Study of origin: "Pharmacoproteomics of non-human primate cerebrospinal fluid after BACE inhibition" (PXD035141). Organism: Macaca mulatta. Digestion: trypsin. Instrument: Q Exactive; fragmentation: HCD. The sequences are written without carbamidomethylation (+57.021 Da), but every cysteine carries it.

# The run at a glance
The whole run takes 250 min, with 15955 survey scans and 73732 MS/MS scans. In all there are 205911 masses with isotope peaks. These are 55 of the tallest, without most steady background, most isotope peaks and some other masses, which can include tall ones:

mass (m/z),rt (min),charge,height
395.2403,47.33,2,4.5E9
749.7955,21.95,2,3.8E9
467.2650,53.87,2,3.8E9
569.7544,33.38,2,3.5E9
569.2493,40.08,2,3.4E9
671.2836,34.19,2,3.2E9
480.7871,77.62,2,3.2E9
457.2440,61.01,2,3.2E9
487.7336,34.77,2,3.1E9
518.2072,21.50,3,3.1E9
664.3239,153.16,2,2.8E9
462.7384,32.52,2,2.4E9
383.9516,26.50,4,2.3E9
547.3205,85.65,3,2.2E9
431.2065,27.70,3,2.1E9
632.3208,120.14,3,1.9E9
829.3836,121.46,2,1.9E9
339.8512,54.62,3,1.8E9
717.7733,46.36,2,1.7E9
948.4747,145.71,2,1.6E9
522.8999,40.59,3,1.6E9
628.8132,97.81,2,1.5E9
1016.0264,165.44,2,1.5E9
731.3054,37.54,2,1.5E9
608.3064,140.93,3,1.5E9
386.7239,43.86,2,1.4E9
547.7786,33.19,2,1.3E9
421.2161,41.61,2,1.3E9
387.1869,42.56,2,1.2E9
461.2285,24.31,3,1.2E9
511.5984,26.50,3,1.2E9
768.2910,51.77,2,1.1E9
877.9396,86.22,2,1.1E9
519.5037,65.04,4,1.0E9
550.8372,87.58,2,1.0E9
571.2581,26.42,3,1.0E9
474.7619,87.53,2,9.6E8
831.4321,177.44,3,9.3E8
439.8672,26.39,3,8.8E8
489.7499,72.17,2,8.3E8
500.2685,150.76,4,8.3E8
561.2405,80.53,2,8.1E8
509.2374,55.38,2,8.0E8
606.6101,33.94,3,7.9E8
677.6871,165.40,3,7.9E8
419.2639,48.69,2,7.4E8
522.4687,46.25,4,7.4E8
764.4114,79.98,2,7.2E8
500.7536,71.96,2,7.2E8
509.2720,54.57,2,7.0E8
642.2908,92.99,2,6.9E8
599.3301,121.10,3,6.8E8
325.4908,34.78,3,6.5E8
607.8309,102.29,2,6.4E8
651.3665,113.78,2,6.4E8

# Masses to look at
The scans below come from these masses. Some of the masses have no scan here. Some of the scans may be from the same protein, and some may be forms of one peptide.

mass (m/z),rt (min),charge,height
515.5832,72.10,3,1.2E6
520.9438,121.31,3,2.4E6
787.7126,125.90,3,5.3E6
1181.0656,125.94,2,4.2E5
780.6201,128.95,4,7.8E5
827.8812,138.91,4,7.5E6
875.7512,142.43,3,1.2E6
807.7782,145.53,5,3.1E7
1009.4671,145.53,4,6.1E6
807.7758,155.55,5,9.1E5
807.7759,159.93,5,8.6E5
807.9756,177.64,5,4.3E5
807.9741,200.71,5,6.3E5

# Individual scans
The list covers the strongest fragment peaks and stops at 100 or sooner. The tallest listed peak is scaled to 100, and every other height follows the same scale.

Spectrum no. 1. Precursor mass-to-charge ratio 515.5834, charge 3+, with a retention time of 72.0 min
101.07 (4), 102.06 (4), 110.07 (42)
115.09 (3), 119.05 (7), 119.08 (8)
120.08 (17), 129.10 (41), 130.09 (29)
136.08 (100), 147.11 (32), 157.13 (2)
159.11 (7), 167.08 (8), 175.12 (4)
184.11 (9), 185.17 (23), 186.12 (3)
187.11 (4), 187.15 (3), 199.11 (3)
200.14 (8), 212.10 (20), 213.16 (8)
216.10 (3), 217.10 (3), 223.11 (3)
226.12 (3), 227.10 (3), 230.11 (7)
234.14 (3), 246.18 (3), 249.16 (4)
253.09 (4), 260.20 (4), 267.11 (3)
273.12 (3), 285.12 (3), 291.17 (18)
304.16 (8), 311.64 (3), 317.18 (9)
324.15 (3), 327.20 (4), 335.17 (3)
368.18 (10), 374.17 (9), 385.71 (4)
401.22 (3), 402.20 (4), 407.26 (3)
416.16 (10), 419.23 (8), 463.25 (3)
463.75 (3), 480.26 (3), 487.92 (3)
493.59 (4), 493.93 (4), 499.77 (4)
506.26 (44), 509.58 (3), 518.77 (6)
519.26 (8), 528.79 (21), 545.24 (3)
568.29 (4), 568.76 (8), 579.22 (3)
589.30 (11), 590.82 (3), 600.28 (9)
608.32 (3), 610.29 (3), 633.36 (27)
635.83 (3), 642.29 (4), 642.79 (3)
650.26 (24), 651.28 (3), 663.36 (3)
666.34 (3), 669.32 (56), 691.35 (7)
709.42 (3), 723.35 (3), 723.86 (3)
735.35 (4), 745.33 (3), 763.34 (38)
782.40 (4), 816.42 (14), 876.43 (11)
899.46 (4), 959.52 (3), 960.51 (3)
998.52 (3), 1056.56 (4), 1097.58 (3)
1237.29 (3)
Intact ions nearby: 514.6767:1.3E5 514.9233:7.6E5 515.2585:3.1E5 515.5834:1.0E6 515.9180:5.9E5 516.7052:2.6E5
Peptide candidates: {"YDHYALLYSQGSK": 0.99}
From: Prostaglandin-H2 D-isomerase (PTGDS, F7EEW0)
Peak assignments:
ion	m/z
y1	147.11
y2	234.14
y3	291.17
y4	419.23
y5	506.26
y6	669.32
y6^2	335.17
y7	782.40
y12^2	691.35
b3	416.16
b4	579.22
b5	650.26
b6	763.34
b7	876.43
y1-H2O	129.10
y1-NH3	130.09
y4-H2O	401.22
y4-NH3	402.20
b6-H2O	745.33
a6	735.35
precursor-H2O^3	509.58
int SQ	216.10
int DH	253.09
Imm-Q	101.07
Imm-H	110.07
Imm-Y	136.08

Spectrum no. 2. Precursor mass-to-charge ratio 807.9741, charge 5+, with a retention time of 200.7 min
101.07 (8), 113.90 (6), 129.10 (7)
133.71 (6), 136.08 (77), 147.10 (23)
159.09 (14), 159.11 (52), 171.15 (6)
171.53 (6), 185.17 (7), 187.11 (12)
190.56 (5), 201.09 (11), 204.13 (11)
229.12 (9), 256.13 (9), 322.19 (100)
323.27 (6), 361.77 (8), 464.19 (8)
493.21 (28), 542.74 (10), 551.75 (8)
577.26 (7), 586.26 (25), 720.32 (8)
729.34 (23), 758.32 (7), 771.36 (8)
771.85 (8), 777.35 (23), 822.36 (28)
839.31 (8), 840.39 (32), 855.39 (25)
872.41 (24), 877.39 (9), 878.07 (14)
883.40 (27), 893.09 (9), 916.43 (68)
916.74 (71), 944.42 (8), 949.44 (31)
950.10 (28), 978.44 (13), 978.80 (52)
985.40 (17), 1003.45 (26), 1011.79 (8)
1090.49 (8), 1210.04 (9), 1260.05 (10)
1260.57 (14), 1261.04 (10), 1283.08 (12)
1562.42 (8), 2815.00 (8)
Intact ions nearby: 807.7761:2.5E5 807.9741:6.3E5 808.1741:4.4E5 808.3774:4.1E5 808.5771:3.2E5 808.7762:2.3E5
Peptide candidates: {"SPHWGSTYSVSVVETDYDHYALLYSQ(deam)GSKGPGEDFR": 0.80}
From: Prostaglandin-H2 D-isomerase (PTGDS, F7EEW0), if the peptide is right
Peak assignments:
ion	m/z
y2	322.19
y6	720.32
y7	777.35
y14^2	771.36
y21^2	1210.04
y22^2	1260.57
y24^3	916.74
y26^3	978.80
y27^3	1011.79
b10^2	551.75
b9-H2O	985.40
b9-H2O^2	493.21
b10-H2O^2	542.74
b11-H2O^2	586.26
int SV-CO	159.11
int SV	187.11
int VE	229.12
Imm-Y	136.08
Imm-W	159.09

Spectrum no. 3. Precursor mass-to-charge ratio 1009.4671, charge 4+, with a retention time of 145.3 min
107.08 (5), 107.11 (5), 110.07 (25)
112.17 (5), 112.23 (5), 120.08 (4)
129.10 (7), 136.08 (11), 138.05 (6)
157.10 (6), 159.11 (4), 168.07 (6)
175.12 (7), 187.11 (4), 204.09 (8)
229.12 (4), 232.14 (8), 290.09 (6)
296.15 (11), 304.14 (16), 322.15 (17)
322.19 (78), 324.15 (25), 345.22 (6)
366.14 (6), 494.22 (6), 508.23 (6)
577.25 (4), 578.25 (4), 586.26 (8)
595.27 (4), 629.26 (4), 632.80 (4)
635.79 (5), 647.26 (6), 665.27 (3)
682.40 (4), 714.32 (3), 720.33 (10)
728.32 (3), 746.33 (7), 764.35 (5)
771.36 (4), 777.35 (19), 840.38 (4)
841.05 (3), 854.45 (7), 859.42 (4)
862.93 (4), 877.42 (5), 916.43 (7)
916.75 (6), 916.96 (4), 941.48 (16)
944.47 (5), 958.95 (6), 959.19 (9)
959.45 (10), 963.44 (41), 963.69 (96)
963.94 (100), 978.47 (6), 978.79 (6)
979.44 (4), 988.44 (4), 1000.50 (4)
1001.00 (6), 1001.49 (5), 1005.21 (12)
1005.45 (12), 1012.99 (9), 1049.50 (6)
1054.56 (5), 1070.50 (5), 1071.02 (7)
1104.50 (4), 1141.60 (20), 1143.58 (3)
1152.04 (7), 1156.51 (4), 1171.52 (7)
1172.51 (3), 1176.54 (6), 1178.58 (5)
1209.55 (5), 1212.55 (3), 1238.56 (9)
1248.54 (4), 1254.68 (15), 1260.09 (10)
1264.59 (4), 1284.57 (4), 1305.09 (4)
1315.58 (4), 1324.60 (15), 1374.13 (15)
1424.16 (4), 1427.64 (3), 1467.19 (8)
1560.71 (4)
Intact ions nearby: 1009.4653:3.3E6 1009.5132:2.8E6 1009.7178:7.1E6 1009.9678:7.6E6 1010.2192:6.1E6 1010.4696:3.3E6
Peptide candidates: {"SPHWGSTYSVSVVETDYDHYALLYSQGSKGPGEDFR": 0.99}
From: Prostaglandin-H2 D-isomerase (PTGDS, F7EEW0)
Peak assignments:
ion	m/z
y1	175.12
y2	322.19
y6	720.33
y7	777.35
y10	1049.50
y12	1264.59
y12^2	632.80
y13	1427.64
y13^2	714.32
y16^2	862.93
y17^2	944.47
y18^2	1012.99
y19^2	1070.50
y20^2	1152.04
y21^2	1209.55
y22^2	1260.09
y22^3	840.38
y23^2	1324.60
y24^2	1374.13
y24^3	916.43
y26^2	1467.19
y26^3	978.47
y32^3	1176.54
y34^4	963.44
b3	322.15
b4	508.23
b11^2	595.27
b34^3	1238.56
y23-H2O^2	1315.58
b3-H2O	304.14
b11-H2O	1171.52
b11-H2O^2	586.26
b12-H2O^2	635.79
a2	157.10
precursor-NH3^4	1005.21
Imm-H	110.07
Imm-F	120.08
Imm-Y	136.08
y34^4+i	963.69
y34^4+2i	963.94
precursor-NH3^4+i	1005.45

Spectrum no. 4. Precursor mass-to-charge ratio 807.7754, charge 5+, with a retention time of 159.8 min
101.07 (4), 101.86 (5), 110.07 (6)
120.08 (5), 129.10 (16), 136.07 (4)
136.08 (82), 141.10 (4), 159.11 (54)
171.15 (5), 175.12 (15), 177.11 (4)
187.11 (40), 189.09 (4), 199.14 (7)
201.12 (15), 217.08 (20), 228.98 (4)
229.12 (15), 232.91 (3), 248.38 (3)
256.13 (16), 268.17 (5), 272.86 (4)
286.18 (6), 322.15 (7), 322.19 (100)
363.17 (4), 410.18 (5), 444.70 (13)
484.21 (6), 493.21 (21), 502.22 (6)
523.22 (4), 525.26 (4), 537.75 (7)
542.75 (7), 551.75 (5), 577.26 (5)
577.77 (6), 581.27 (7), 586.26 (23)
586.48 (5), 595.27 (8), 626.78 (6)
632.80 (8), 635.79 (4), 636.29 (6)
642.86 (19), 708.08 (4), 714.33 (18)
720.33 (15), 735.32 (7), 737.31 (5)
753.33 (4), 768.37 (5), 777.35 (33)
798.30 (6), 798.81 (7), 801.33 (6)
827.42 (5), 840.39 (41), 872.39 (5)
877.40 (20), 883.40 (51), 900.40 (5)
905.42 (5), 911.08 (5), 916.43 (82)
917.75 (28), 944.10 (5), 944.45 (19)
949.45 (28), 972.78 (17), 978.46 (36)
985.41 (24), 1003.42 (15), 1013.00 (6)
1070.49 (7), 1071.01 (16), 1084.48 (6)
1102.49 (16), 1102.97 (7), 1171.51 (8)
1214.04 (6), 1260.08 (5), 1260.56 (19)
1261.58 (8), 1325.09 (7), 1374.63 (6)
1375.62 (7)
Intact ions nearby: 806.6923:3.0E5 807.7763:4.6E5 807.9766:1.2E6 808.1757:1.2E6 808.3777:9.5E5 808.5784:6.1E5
The same neutral mass as scan 3, at another charge, but 15 min later. The peaks in common include scan 3's y13^2, y17^2, y18^2, y19^2, y22^2, y22^3, y24^3 and y26^3.
Peptide candidates: {"SPHWGSTYSVSVVETDYDHYALLYSQGSKGPGEDFR": 0.99}
From: Prostaglandin-H2 D-isomerase (PTGDS, F7EEW0)
Peak assignments:
ion	m/z
y1	175.12
y2	322.19
y6	720.33
y7	777.35
y10^2	525.26
y12^2	632.80
y13^2	714.33
y15^2	827.42
y17^2	944.45
y18^2	1013.00
y19^2	1070.49
y20^3	768.37
y22^2	1260.08
y22^3	840.39
y23^3	883.40
y24^3	916.43
y25^3	949.45
y26^3	978.46
b3	322.15
b7	753.33
b9	1003.42
b9^2	502.22
b10	1102.49
b10^2	551.75
b11^2	595.27
b7-H2O	735.32
b9-H2O	985.41
b9-H2O^2	493.21
b10-H2O	1084.48
b10-H2O^2	542.75
b11-H2O	1171.51
b11-H2O^2	586.26
b12-H2O^2	635.79
int SV-CO	159.11
int VV-CO	171.15
int SV	187.11
int ST	189.09
int VV	199.14
int VE-CO	201.12
int TD	217.08
int VE	229.12
int VSV	286.18
Imm-Q	101.07
Imm-H	110.07
Imm-F	120.08
Imm-Y	136.08
b12-H2O^2+i	636.29

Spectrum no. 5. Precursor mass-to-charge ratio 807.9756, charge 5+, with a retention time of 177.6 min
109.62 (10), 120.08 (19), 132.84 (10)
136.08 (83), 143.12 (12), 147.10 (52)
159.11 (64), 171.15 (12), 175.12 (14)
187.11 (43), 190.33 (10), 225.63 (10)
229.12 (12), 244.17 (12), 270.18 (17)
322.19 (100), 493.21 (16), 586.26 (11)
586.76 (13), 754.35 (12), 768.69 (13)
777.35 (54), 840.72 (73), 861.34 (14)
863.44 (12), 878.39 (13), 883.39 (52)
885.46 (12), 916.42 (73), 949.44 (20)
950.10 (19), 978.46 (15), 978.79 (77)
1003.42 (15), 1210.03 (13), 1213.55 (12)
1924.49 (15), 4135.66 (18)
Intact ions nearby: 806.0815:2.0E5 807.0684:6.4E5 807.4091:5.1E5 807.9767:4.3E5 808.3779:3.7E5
Peptide candidates: {"SPHWGSTYSVSVVETDYDHYALLYSQGSKGPGEDFR selected as M+1": 0.55}
From: Prostaglandin-H2 D-isomerase (PTGDS, F7EEW0), if the peptide is right
Peak assignments:
ion	m/z
y1	175.12
y2	322.19
y7	777.35
y23^3	883.39
y24^3	916.42
y25^3	949.44
y26^3	978.46
b9	1003.42
b9-H2O^2	493.21
b11-H2O^2	586.26
int SV-CO	159.11
int SV	187.11
int VE	229.12
Imm-F	120.08
Imm-Y	136.08
b11-H2O^2+i	586.76
y26^3+i	978.79

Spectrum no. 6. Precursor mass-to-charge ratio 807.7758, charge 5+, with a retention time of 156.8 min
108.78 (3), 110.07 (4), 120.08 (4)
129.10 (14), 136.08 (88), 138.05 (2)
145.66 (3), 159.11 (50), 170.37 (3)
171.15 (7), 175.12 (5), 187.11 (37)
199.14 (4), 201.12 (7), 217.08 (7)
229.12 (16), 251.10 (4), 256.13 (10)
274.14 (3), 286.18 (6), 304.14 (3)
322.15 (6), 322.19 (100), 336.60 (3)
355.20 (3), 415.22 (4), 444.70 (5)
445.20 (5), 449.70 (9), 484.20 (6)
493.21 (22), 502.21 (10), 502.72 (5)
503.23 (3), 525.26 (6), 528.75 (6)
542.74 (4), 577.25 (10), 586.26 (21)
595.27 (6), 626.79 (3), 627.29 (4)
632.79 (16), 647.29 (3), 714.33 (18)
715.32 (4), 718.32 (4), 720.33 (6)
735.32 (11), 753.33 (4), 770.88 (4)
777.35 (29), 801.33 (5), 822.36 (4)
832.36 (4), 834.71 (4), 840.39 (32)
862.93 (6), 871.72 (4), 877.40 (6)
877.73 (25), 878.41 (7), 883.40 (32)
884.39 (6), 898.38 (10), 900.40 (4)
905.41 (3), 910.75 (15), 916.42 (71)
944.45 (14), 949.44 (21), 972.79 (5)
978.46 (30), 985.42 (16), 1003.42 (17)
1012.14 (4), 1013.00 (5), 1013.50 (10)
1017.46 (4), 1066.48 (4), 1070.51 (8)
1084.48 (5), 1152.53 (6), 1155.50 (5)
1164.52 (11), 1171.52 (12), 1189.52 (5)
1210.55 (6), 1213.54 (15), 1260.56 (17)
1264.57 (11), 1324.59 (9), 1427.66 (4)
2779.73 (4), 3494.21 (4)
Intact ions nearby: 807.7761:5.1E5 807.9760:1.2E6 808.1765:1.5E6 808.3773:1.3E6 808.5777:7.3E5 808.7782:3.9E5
The same precursor as scan 4, but 3 min earlier. The peaks in common include scan 4's y17^2, y18^2, y19^2, y22^3, y23^3, y24^3, y25^3 and y26^3.
Peptide candidates: {"SPHWGSTYSVSVVETDYDHYALLYSQGSKGPGEDFR": 0.99}
From: Prostaglandin-H2 D-isomerase (PTGDS, F7EEW0)
Peak assignments:
ion	m/z
y1	175.12
y2	322.19
y6	720.33
y7	777.35
y10^2	525.26
y12	1264.57
y12^2	632.79
y13	1427.66
y13^2	714.33
y14^2	770.88
y16^2	862.93
y17^2	944.45
y18^2	1013.00
y19^2	1070.51
y22^3	840.39
y23^2	1324.59
y23^3	883.40
y24^3	916.42
y25^3	949.44
y26^3	978.46
b3	322.15
b7	753.33
b9	1003.42
b9^2	502.21
b11	1189.52
b11^2	595.27
b22^3	832.36
b3-H2O	304.14
b7-H2O	735.32
b8-H2O	898.38
b8-H2O^2	449.70
b9-H2O	985.42
b9-H2O^2	493.21
b10-H2O	1084.48
b10-H2O^2	542.74
b11-H2O	1171.52
b11-H2O^2	586.26
int SV-CO	159.11
int VV-CO	171.15
int SV	187.11
int VV	199.14
int VE-CO	201.12
int TD	217.08
int VE	229.12
int YS	251.10
int SVS-H2O	256.13
int SVS	274.14
int VSV	286.18
int SVVE	415.22
Imm-H	110.07
Imm-F	120.08
Imm-Y	136.08
y18^2+i	1013.50

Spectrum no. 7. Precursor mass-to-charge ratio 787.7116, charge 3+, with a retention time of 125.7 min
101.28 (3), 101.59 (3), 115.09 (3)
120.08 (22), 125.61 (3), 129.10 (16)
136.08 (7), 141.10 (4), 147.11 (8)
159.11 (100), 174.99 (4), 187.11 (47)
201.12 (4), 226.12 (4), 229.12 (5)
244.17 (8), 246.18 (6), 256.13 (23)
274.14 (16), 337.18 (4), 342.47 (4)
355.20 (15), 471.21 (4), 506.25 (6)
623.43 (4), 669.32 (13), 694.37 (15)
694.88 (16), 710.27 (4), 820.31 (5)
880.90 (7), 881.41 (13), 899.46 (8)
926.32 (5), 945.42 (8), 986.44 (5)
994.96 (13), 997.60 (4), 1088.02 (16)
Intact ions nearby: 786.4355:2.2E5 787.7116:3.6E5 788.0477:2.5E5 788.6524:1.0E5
Relative to scan 1, this peptide measures about 816.38 Da heavier. Recurring here: that scan's y1, y5 and y6.
Peptide candidates: {"SVSVVETDYDHYALLYSQGSK": 0.90}
From: Prostaglandin-H2 D-isomerase (PTGDS, F7EEW0)
Peak assignments:
ion	m/z
y1	147.11
y5	506.25
y6	669.32
y15^2	880.90
y16^2	945.42
y17^2	994.96
y19^2	1088.02
b2	187.11
b3	274.14
y1-H2O	129.10
y17-NH3^2	986.44
b3-H2O	256.13
b4-H2O	355.20
a2	159.11
int VE-CO	201.12
int VE	229.12
Imm-Y	136.08
y15^2+i	881.41

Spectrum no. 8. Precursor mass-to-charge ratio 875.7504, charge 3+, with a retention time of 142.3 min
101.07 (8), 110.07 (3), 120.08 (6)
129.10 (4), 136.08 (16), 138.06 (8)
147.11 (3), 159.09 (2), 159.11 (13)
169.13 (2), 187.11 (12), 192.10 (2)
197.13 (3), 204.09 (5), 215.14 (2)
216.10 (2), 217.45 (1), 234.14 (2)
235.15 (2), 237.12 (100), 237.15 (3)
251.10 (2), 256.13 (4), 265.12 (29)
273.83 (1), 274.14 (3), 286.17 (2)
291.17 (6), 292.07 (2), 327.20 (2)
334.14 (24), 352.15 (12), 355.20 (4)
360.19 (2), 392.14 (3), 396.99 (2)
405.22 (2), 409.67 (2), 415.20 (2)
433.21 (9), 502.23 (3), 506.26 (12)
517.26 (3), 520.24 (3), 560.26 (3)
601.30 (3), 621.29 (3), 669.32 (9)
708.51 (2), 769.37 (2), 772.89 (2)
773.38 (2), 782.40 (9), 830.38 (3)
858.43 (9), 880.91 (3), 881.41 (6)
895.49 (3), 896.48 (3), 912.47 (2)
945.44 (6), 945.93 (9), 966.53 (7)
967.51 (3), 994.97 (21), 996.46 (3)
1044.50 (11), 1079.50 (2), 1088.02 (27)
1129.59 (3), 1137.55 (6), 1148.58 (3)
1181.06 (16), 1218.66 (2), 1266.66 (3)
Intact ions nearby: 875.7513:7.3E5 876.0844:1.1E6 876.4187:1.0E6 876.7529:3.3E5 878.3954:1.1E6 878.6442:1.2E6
Compared with scan 7, this peptide measures about 264.12 Da heavier. Shared peaks include that scan's y1, y5, y6, y15^2, y17^2 and y19^2.
Peptide candidates: {"TYSVSVVETDYDHYALLYSQGSK": 0.99}
From: Prostaglandin-H2 D-isomerase (PTGDS, F7EEW0)
Peak assignments:
ion	m/z
y1	147.11
y2	234.14
y3	291.17
y5	506.26
y6	669.32
y7	782.40
y8	895.49
y9	966.53
y10	1129.59
y11	1266.66
y14^2	830.38
y15^2	880.91
y16^2	945.44
y17^2	994.97
y18^2	1044.50
y19^2	1088.02
y20^2	1137.55
y21^2	1181.06
b2	265.12
b3	352.15
y1-H2O	129.10
y3-NH3	274.14
y19-NH3^2	1079.50
b3-H2O	334.14
b4-H2O	433.21
b5-H2O	520.24
a2	237.12
int SV-CO	159.11
int SV	187.11
int SQ	216.10
int YS	251.10
int VSV	286.17
Imm-Q	101.07
Imm-H	110.07
Imm-Y	136.08
y15^2+i	881.41

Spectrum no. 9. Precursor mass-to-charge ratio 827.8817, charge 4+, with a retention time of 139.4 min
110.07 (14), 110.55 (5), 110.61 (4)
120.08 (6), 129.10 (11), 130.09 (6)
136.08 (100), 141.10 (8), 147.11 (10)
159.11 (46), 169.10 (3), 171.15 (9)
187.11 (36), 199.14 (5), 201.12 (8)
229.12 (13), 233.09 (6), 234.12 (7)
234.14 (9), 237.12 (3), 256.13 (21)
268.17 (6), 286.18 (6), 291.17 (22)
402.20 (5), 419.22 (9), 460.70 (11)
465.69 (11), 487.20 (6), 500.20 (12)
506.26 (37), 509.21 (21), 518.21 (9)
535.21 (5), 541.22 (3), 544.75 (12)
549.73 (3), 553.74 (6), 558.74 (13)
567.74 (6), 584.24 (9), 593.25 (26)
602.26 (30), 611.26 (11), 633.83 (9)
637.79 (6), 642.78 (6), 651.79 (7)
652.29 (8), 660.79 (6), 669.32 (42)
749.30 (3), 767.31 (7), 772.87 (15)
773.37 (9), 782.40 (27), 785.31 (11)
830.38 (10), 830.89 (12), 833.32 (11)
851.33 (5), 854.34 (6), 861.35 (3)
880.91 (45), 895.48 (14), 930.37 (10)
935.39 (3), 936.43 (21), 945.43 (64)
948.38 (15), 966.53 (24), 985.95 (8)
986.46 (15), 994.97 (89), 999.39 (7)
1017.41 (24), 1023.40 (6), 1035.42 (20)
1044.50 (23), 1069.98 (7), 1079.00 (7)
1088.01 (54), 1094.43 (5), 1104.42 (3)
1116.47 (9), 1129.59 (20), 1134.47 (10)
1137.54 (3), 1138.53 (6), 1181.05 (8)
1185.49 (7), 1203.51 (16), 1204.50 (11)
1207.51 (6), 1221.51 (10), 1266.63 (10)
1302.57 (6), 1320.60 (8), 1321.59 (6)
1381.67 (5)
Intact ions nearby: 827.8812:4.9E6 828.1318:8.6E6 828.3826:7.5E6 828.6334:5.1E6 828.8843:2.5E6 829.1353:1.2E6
Relative to scan 8, the neutral mass is about 683.27 Da heavier. Shared peaks include that scan's y11, y14^2, y15^2, y16^2, y17^2, y18^2, y19^2 and y20^2. Shifted by that mass: that scan's b2 to 948.38 (b8 here), b3 to 1035.42 (b9 here).
Peptide candidates: {"SPHW(diox)GSTYSVSVVETDYDHYALLYSQGSK": 0.80}
From: Prostaglandin-H2 D-isomerase (PTGDS, F7EEW0), if the peptide is right
Peak assignments:
ion	m/z
y1	147.11
y2	234.14
y3	291.17
y4	419.22
y5	506.26
y6	669.32
y7	782.40
y8	895.48
y9	966.53
y10	1129.59
y11	1266.63
y11^2	633.83
y12	1381.67
y13^2	772.87
y14^2	830.38
y15^2	880.91
y16^2	945.43
y17^2	994.97
y18^2	1044.50
y19^2	1088.01
y20^2	1137.54
b7	785.31
b8	948.38
b9	1035.42
b9^2	518.21
b10	1134.47
b10^2	567.74
b11	1221.51
b11^2	611.26
b12^2	660.79
b21^2	1207.51
y1-H2O	129.10
y1-NH3	130.09
y4-NH3	402.20
y6-NH3	652.29
y16-H2O^2	936.43
y17-H2O^2	985.95
y19-H2O^2	1079.00
b7-H2O	767.31
b8-H2O	930.37
b8-H2O^2	465.69
b9-H2O	1017.41
b9-H2O^2	509.21
b10-H2O	1116.47
b10-H2O^2	558.74
b11-H2O	1203.51
b11-H2O^2	602.26
b12-H2O	1302.57
b12-H2O^2	651.79
int SV-CO	159.11
int SV-H2O	169.10
int VV-CO	171.15
int SV	187.11
int VV	199.14
int VE-CO	201.12
int VE	229.12
int VSV-H2O	268.17
int VSV	286.18
Imm-H	110.07
Imm-Y	136.08

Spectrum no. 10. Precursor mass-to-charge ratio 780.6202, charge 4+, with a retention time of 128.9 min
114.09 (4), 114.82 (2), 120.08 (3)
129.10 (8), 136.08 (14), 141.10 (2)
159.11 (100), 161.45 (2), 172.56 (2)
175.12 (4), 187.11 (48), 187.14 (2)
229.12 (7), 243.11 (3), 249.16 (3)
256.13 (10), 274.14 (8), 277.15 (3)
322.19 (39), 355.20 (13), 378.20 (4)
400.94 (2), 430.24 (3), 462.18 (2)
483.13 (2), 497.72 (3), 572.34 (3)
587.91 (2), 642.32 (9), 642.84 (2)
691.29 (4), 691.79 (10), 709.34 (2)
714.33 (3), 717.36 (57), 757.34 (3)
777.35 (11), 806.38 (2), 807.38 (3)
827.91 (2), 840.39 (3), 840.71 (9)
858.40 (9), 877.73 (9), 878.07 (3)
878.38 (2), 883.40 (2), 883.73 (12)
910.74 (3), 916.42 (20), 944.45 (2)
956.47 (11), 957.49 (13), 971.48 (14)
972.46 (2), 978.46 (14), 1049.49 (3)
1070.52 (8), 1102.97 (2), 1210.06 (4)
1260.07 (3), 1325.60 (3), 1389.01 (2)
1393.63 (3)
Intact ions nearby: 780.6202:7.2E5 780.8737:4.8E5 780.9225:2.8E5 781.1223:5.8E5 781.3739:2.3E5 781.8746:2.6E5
Compared with scan 7, this peptide measures about 758.34 Da heavier. Shared peaks include that scan's b2 and b3. Shifted by that mass, divided by the ion's charge: that scan's y15^2 to 1260.07 (y22^2 here).
Peptide candidates: {"SVSVVETDYDHYALLYSQGSKGPGEDFR": 0.90}
From: Prostaglandin-H2 D-isomerase (PTGDS, F7EEW0)
Peak assignments:
ion	m/z
y1	175.12
y2	322.19
y7	777.35
y10	1049.49
y13^2	714.33
y19^2	1070.52
y22^2	1260.07
y22^3	840.39
y23^3	883.40
y24^3	916.42
y26^3	978.46
b2	187.11
b3	274.14
b3-H2O	256.13
b4-H2O	355.20
a2	159.11
int VE	229.12
int LY-CO	249.16
int LY	277.15
Imm-F	120.08
Imm-Y	136.08

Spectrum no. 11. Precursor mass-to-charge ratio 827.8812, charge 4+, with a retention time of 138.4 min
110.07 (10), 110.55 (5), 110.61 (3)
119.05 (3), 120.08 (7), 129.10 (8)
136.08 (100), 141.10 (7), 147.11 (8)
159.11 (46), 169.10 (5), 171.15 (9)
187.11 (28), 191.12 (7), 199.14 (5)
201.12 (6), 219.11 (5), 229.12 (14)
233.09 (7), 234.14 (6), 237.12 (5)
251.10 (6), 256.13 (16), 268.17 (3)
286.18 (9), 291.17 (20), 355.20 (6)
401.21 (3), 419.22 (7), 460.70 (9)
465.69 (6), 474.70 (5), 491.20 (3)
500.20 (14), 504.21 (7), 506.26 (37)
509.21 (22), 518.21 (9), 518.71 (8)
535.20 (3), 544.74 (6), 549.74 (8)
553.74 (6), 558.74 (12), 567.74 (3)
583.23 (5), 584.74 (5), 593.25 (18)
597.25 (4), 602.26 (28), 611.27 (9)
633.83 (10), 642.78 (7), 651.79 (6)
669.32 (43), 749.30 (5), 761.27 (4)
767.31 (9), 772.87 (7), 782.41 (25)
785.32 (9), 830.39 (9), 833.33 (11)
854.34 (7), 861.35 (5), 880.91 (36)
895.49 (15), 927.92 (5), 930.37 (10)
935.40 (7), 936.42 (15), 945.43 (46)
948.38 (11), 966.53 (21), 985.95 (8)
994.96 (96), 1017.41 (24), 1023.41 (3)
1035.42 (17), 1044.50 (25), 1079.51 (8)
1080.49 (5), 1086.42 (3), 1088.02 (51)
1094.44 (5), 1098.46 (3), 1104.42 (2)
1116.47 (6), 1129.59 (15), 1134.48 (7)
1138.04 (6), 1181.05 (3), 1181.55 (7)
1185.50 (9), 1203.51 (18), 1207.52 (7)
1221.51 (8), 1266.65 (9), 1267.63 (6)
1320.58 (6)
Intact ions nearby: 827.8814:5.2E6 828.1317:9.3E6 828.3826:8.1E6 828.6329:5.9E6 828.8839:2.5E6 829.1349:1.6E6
Compared with scan 8, the neutral mass is about 683.27 Da heavier. The peaks in common include that scan's y11, y14^2, y15^2, y16^2, y17^2, y18^2, y19^2 and y21^2. Shifted by that mass: that scan's b2 to 948.38 (b8 here), b3 to 1035.42 (b9 here).
Peptide candidates: {"SPHW(diox)GSTYSVSVVETDYDHYALLYSQGSK": 0.80}
From: Prostaglandin-H2 D-isomerase (PTGDS, F7EEW0), if the peptide is right
Peak assignments:
ion	m/z
y1	147.11
y2	234.14
y3	291.17
y4	419.22
y5	506.26
y6	669.32
y7	782.41
y8	895.49
y9	966.53
y10	1129.59
y11	1266.65
y11^2	633.83
y13^2	772.87
y14^2	830.39
y15^2	880.91
y16^2	945.43
y17^2	994.96
y18^2	1044.50
y19^2	1088.02
y21^2	1181.05
b5	597.25
b7	785.32
b8	948.38
b8^2	474.70
b9	1035.42
b9^2	518.21
b10	1134.48
b10^2	567.74
b11	1221.51
b11^2	611.27
b12	1320.58
b21^2	1207.52
y1-H2O	129.10
y4-H2O	401.21
y16-H2O^2	936.42
y17-H2O^2	985.95
y19-NH3^2	1079.51
b7-H2O	767.31
b8-H2O	930.37
b8-H2O^2	465.69
b9-H2O	1017.41
b9-H2O^2	509.21
b10-H2O	1116.47
b10-H2O^2	558.74
b11-H2O	1203.51
b11-H2O^2	602.26
b12-H2O^2	651.79
int SV-CO	159.11
int SV-H2O	169.10
int VV-CO	171.15
int SV	187.11
int VV	199.14
int VE-CO	201.12
int VE	229.12
int YS-H2O	233.09
int YS	251.10
int VSV-H2O	268.17
int VSV	286.18
Imm-H	110.07
Imm-Y	136.08
y21^2+i	1181.55

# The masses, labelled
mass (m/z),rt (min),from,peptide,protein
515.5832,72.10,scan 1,YDHYALLYSQGSK,PTGDS
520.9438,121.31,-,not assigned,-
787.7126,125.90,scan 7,SVSVVETDYDHYALLYSQGSK,PTGDS
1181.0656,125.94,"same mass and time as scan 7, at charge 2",SVSVVETDYDHYALLYSQGSK,PTGDS
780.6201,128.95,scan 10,SVSVVETDYDHYALLYSQGSKGPGEDFR,PTGDS
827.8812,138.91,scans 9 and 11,SPHW(diox)GSTYSVSVVETDYDHYALLYSQGSK (uncertain),"PTGDS, if the peptide is right"
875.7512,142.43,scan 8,TYSVSVVETDYDHYALLYSQGSK,PTGDS
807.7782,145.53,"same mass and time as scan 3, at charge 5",SPHWGSTYSVSVVETDYDHYALLYSQGSKGPGEDFR,PTGDS
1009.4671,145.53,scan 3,SPHWGSTYSVSVVETDYDHYALLYSQGSKGPGEDFR,PTGDS
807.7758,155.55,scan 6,SPHWGSTYSVSVVETDYDHYALLYSQGSKGPGEDFR,PTGDS
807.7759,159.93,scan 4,SPHWGSTYSVSVVETDYDHYALLYSQGSKGPGEDFR,PTGDS
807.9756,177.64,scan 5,SPHWGSTYSVSVVETDYDHYALLYSQGSKGPGEDFR selected as M+1 (uncertain),"PTGDS, if the peptide is right"
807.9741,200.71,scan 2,SPHWGSTYSVSVVETDYDHYALLYSQ(deam)GSKGPGEDFR (uncertain),"PTGDS, if the peptide is right"

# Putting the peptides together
- Scans 1, 3, 4, 6, 7, 8 and 10: 5 peptides of Prostaglandin-H2 D-isomerase (PTGDS, F7EEW0). These scans cover residues 109-144 of its 190 residues. Scans 2, 5, 9 and 11 may belong here too.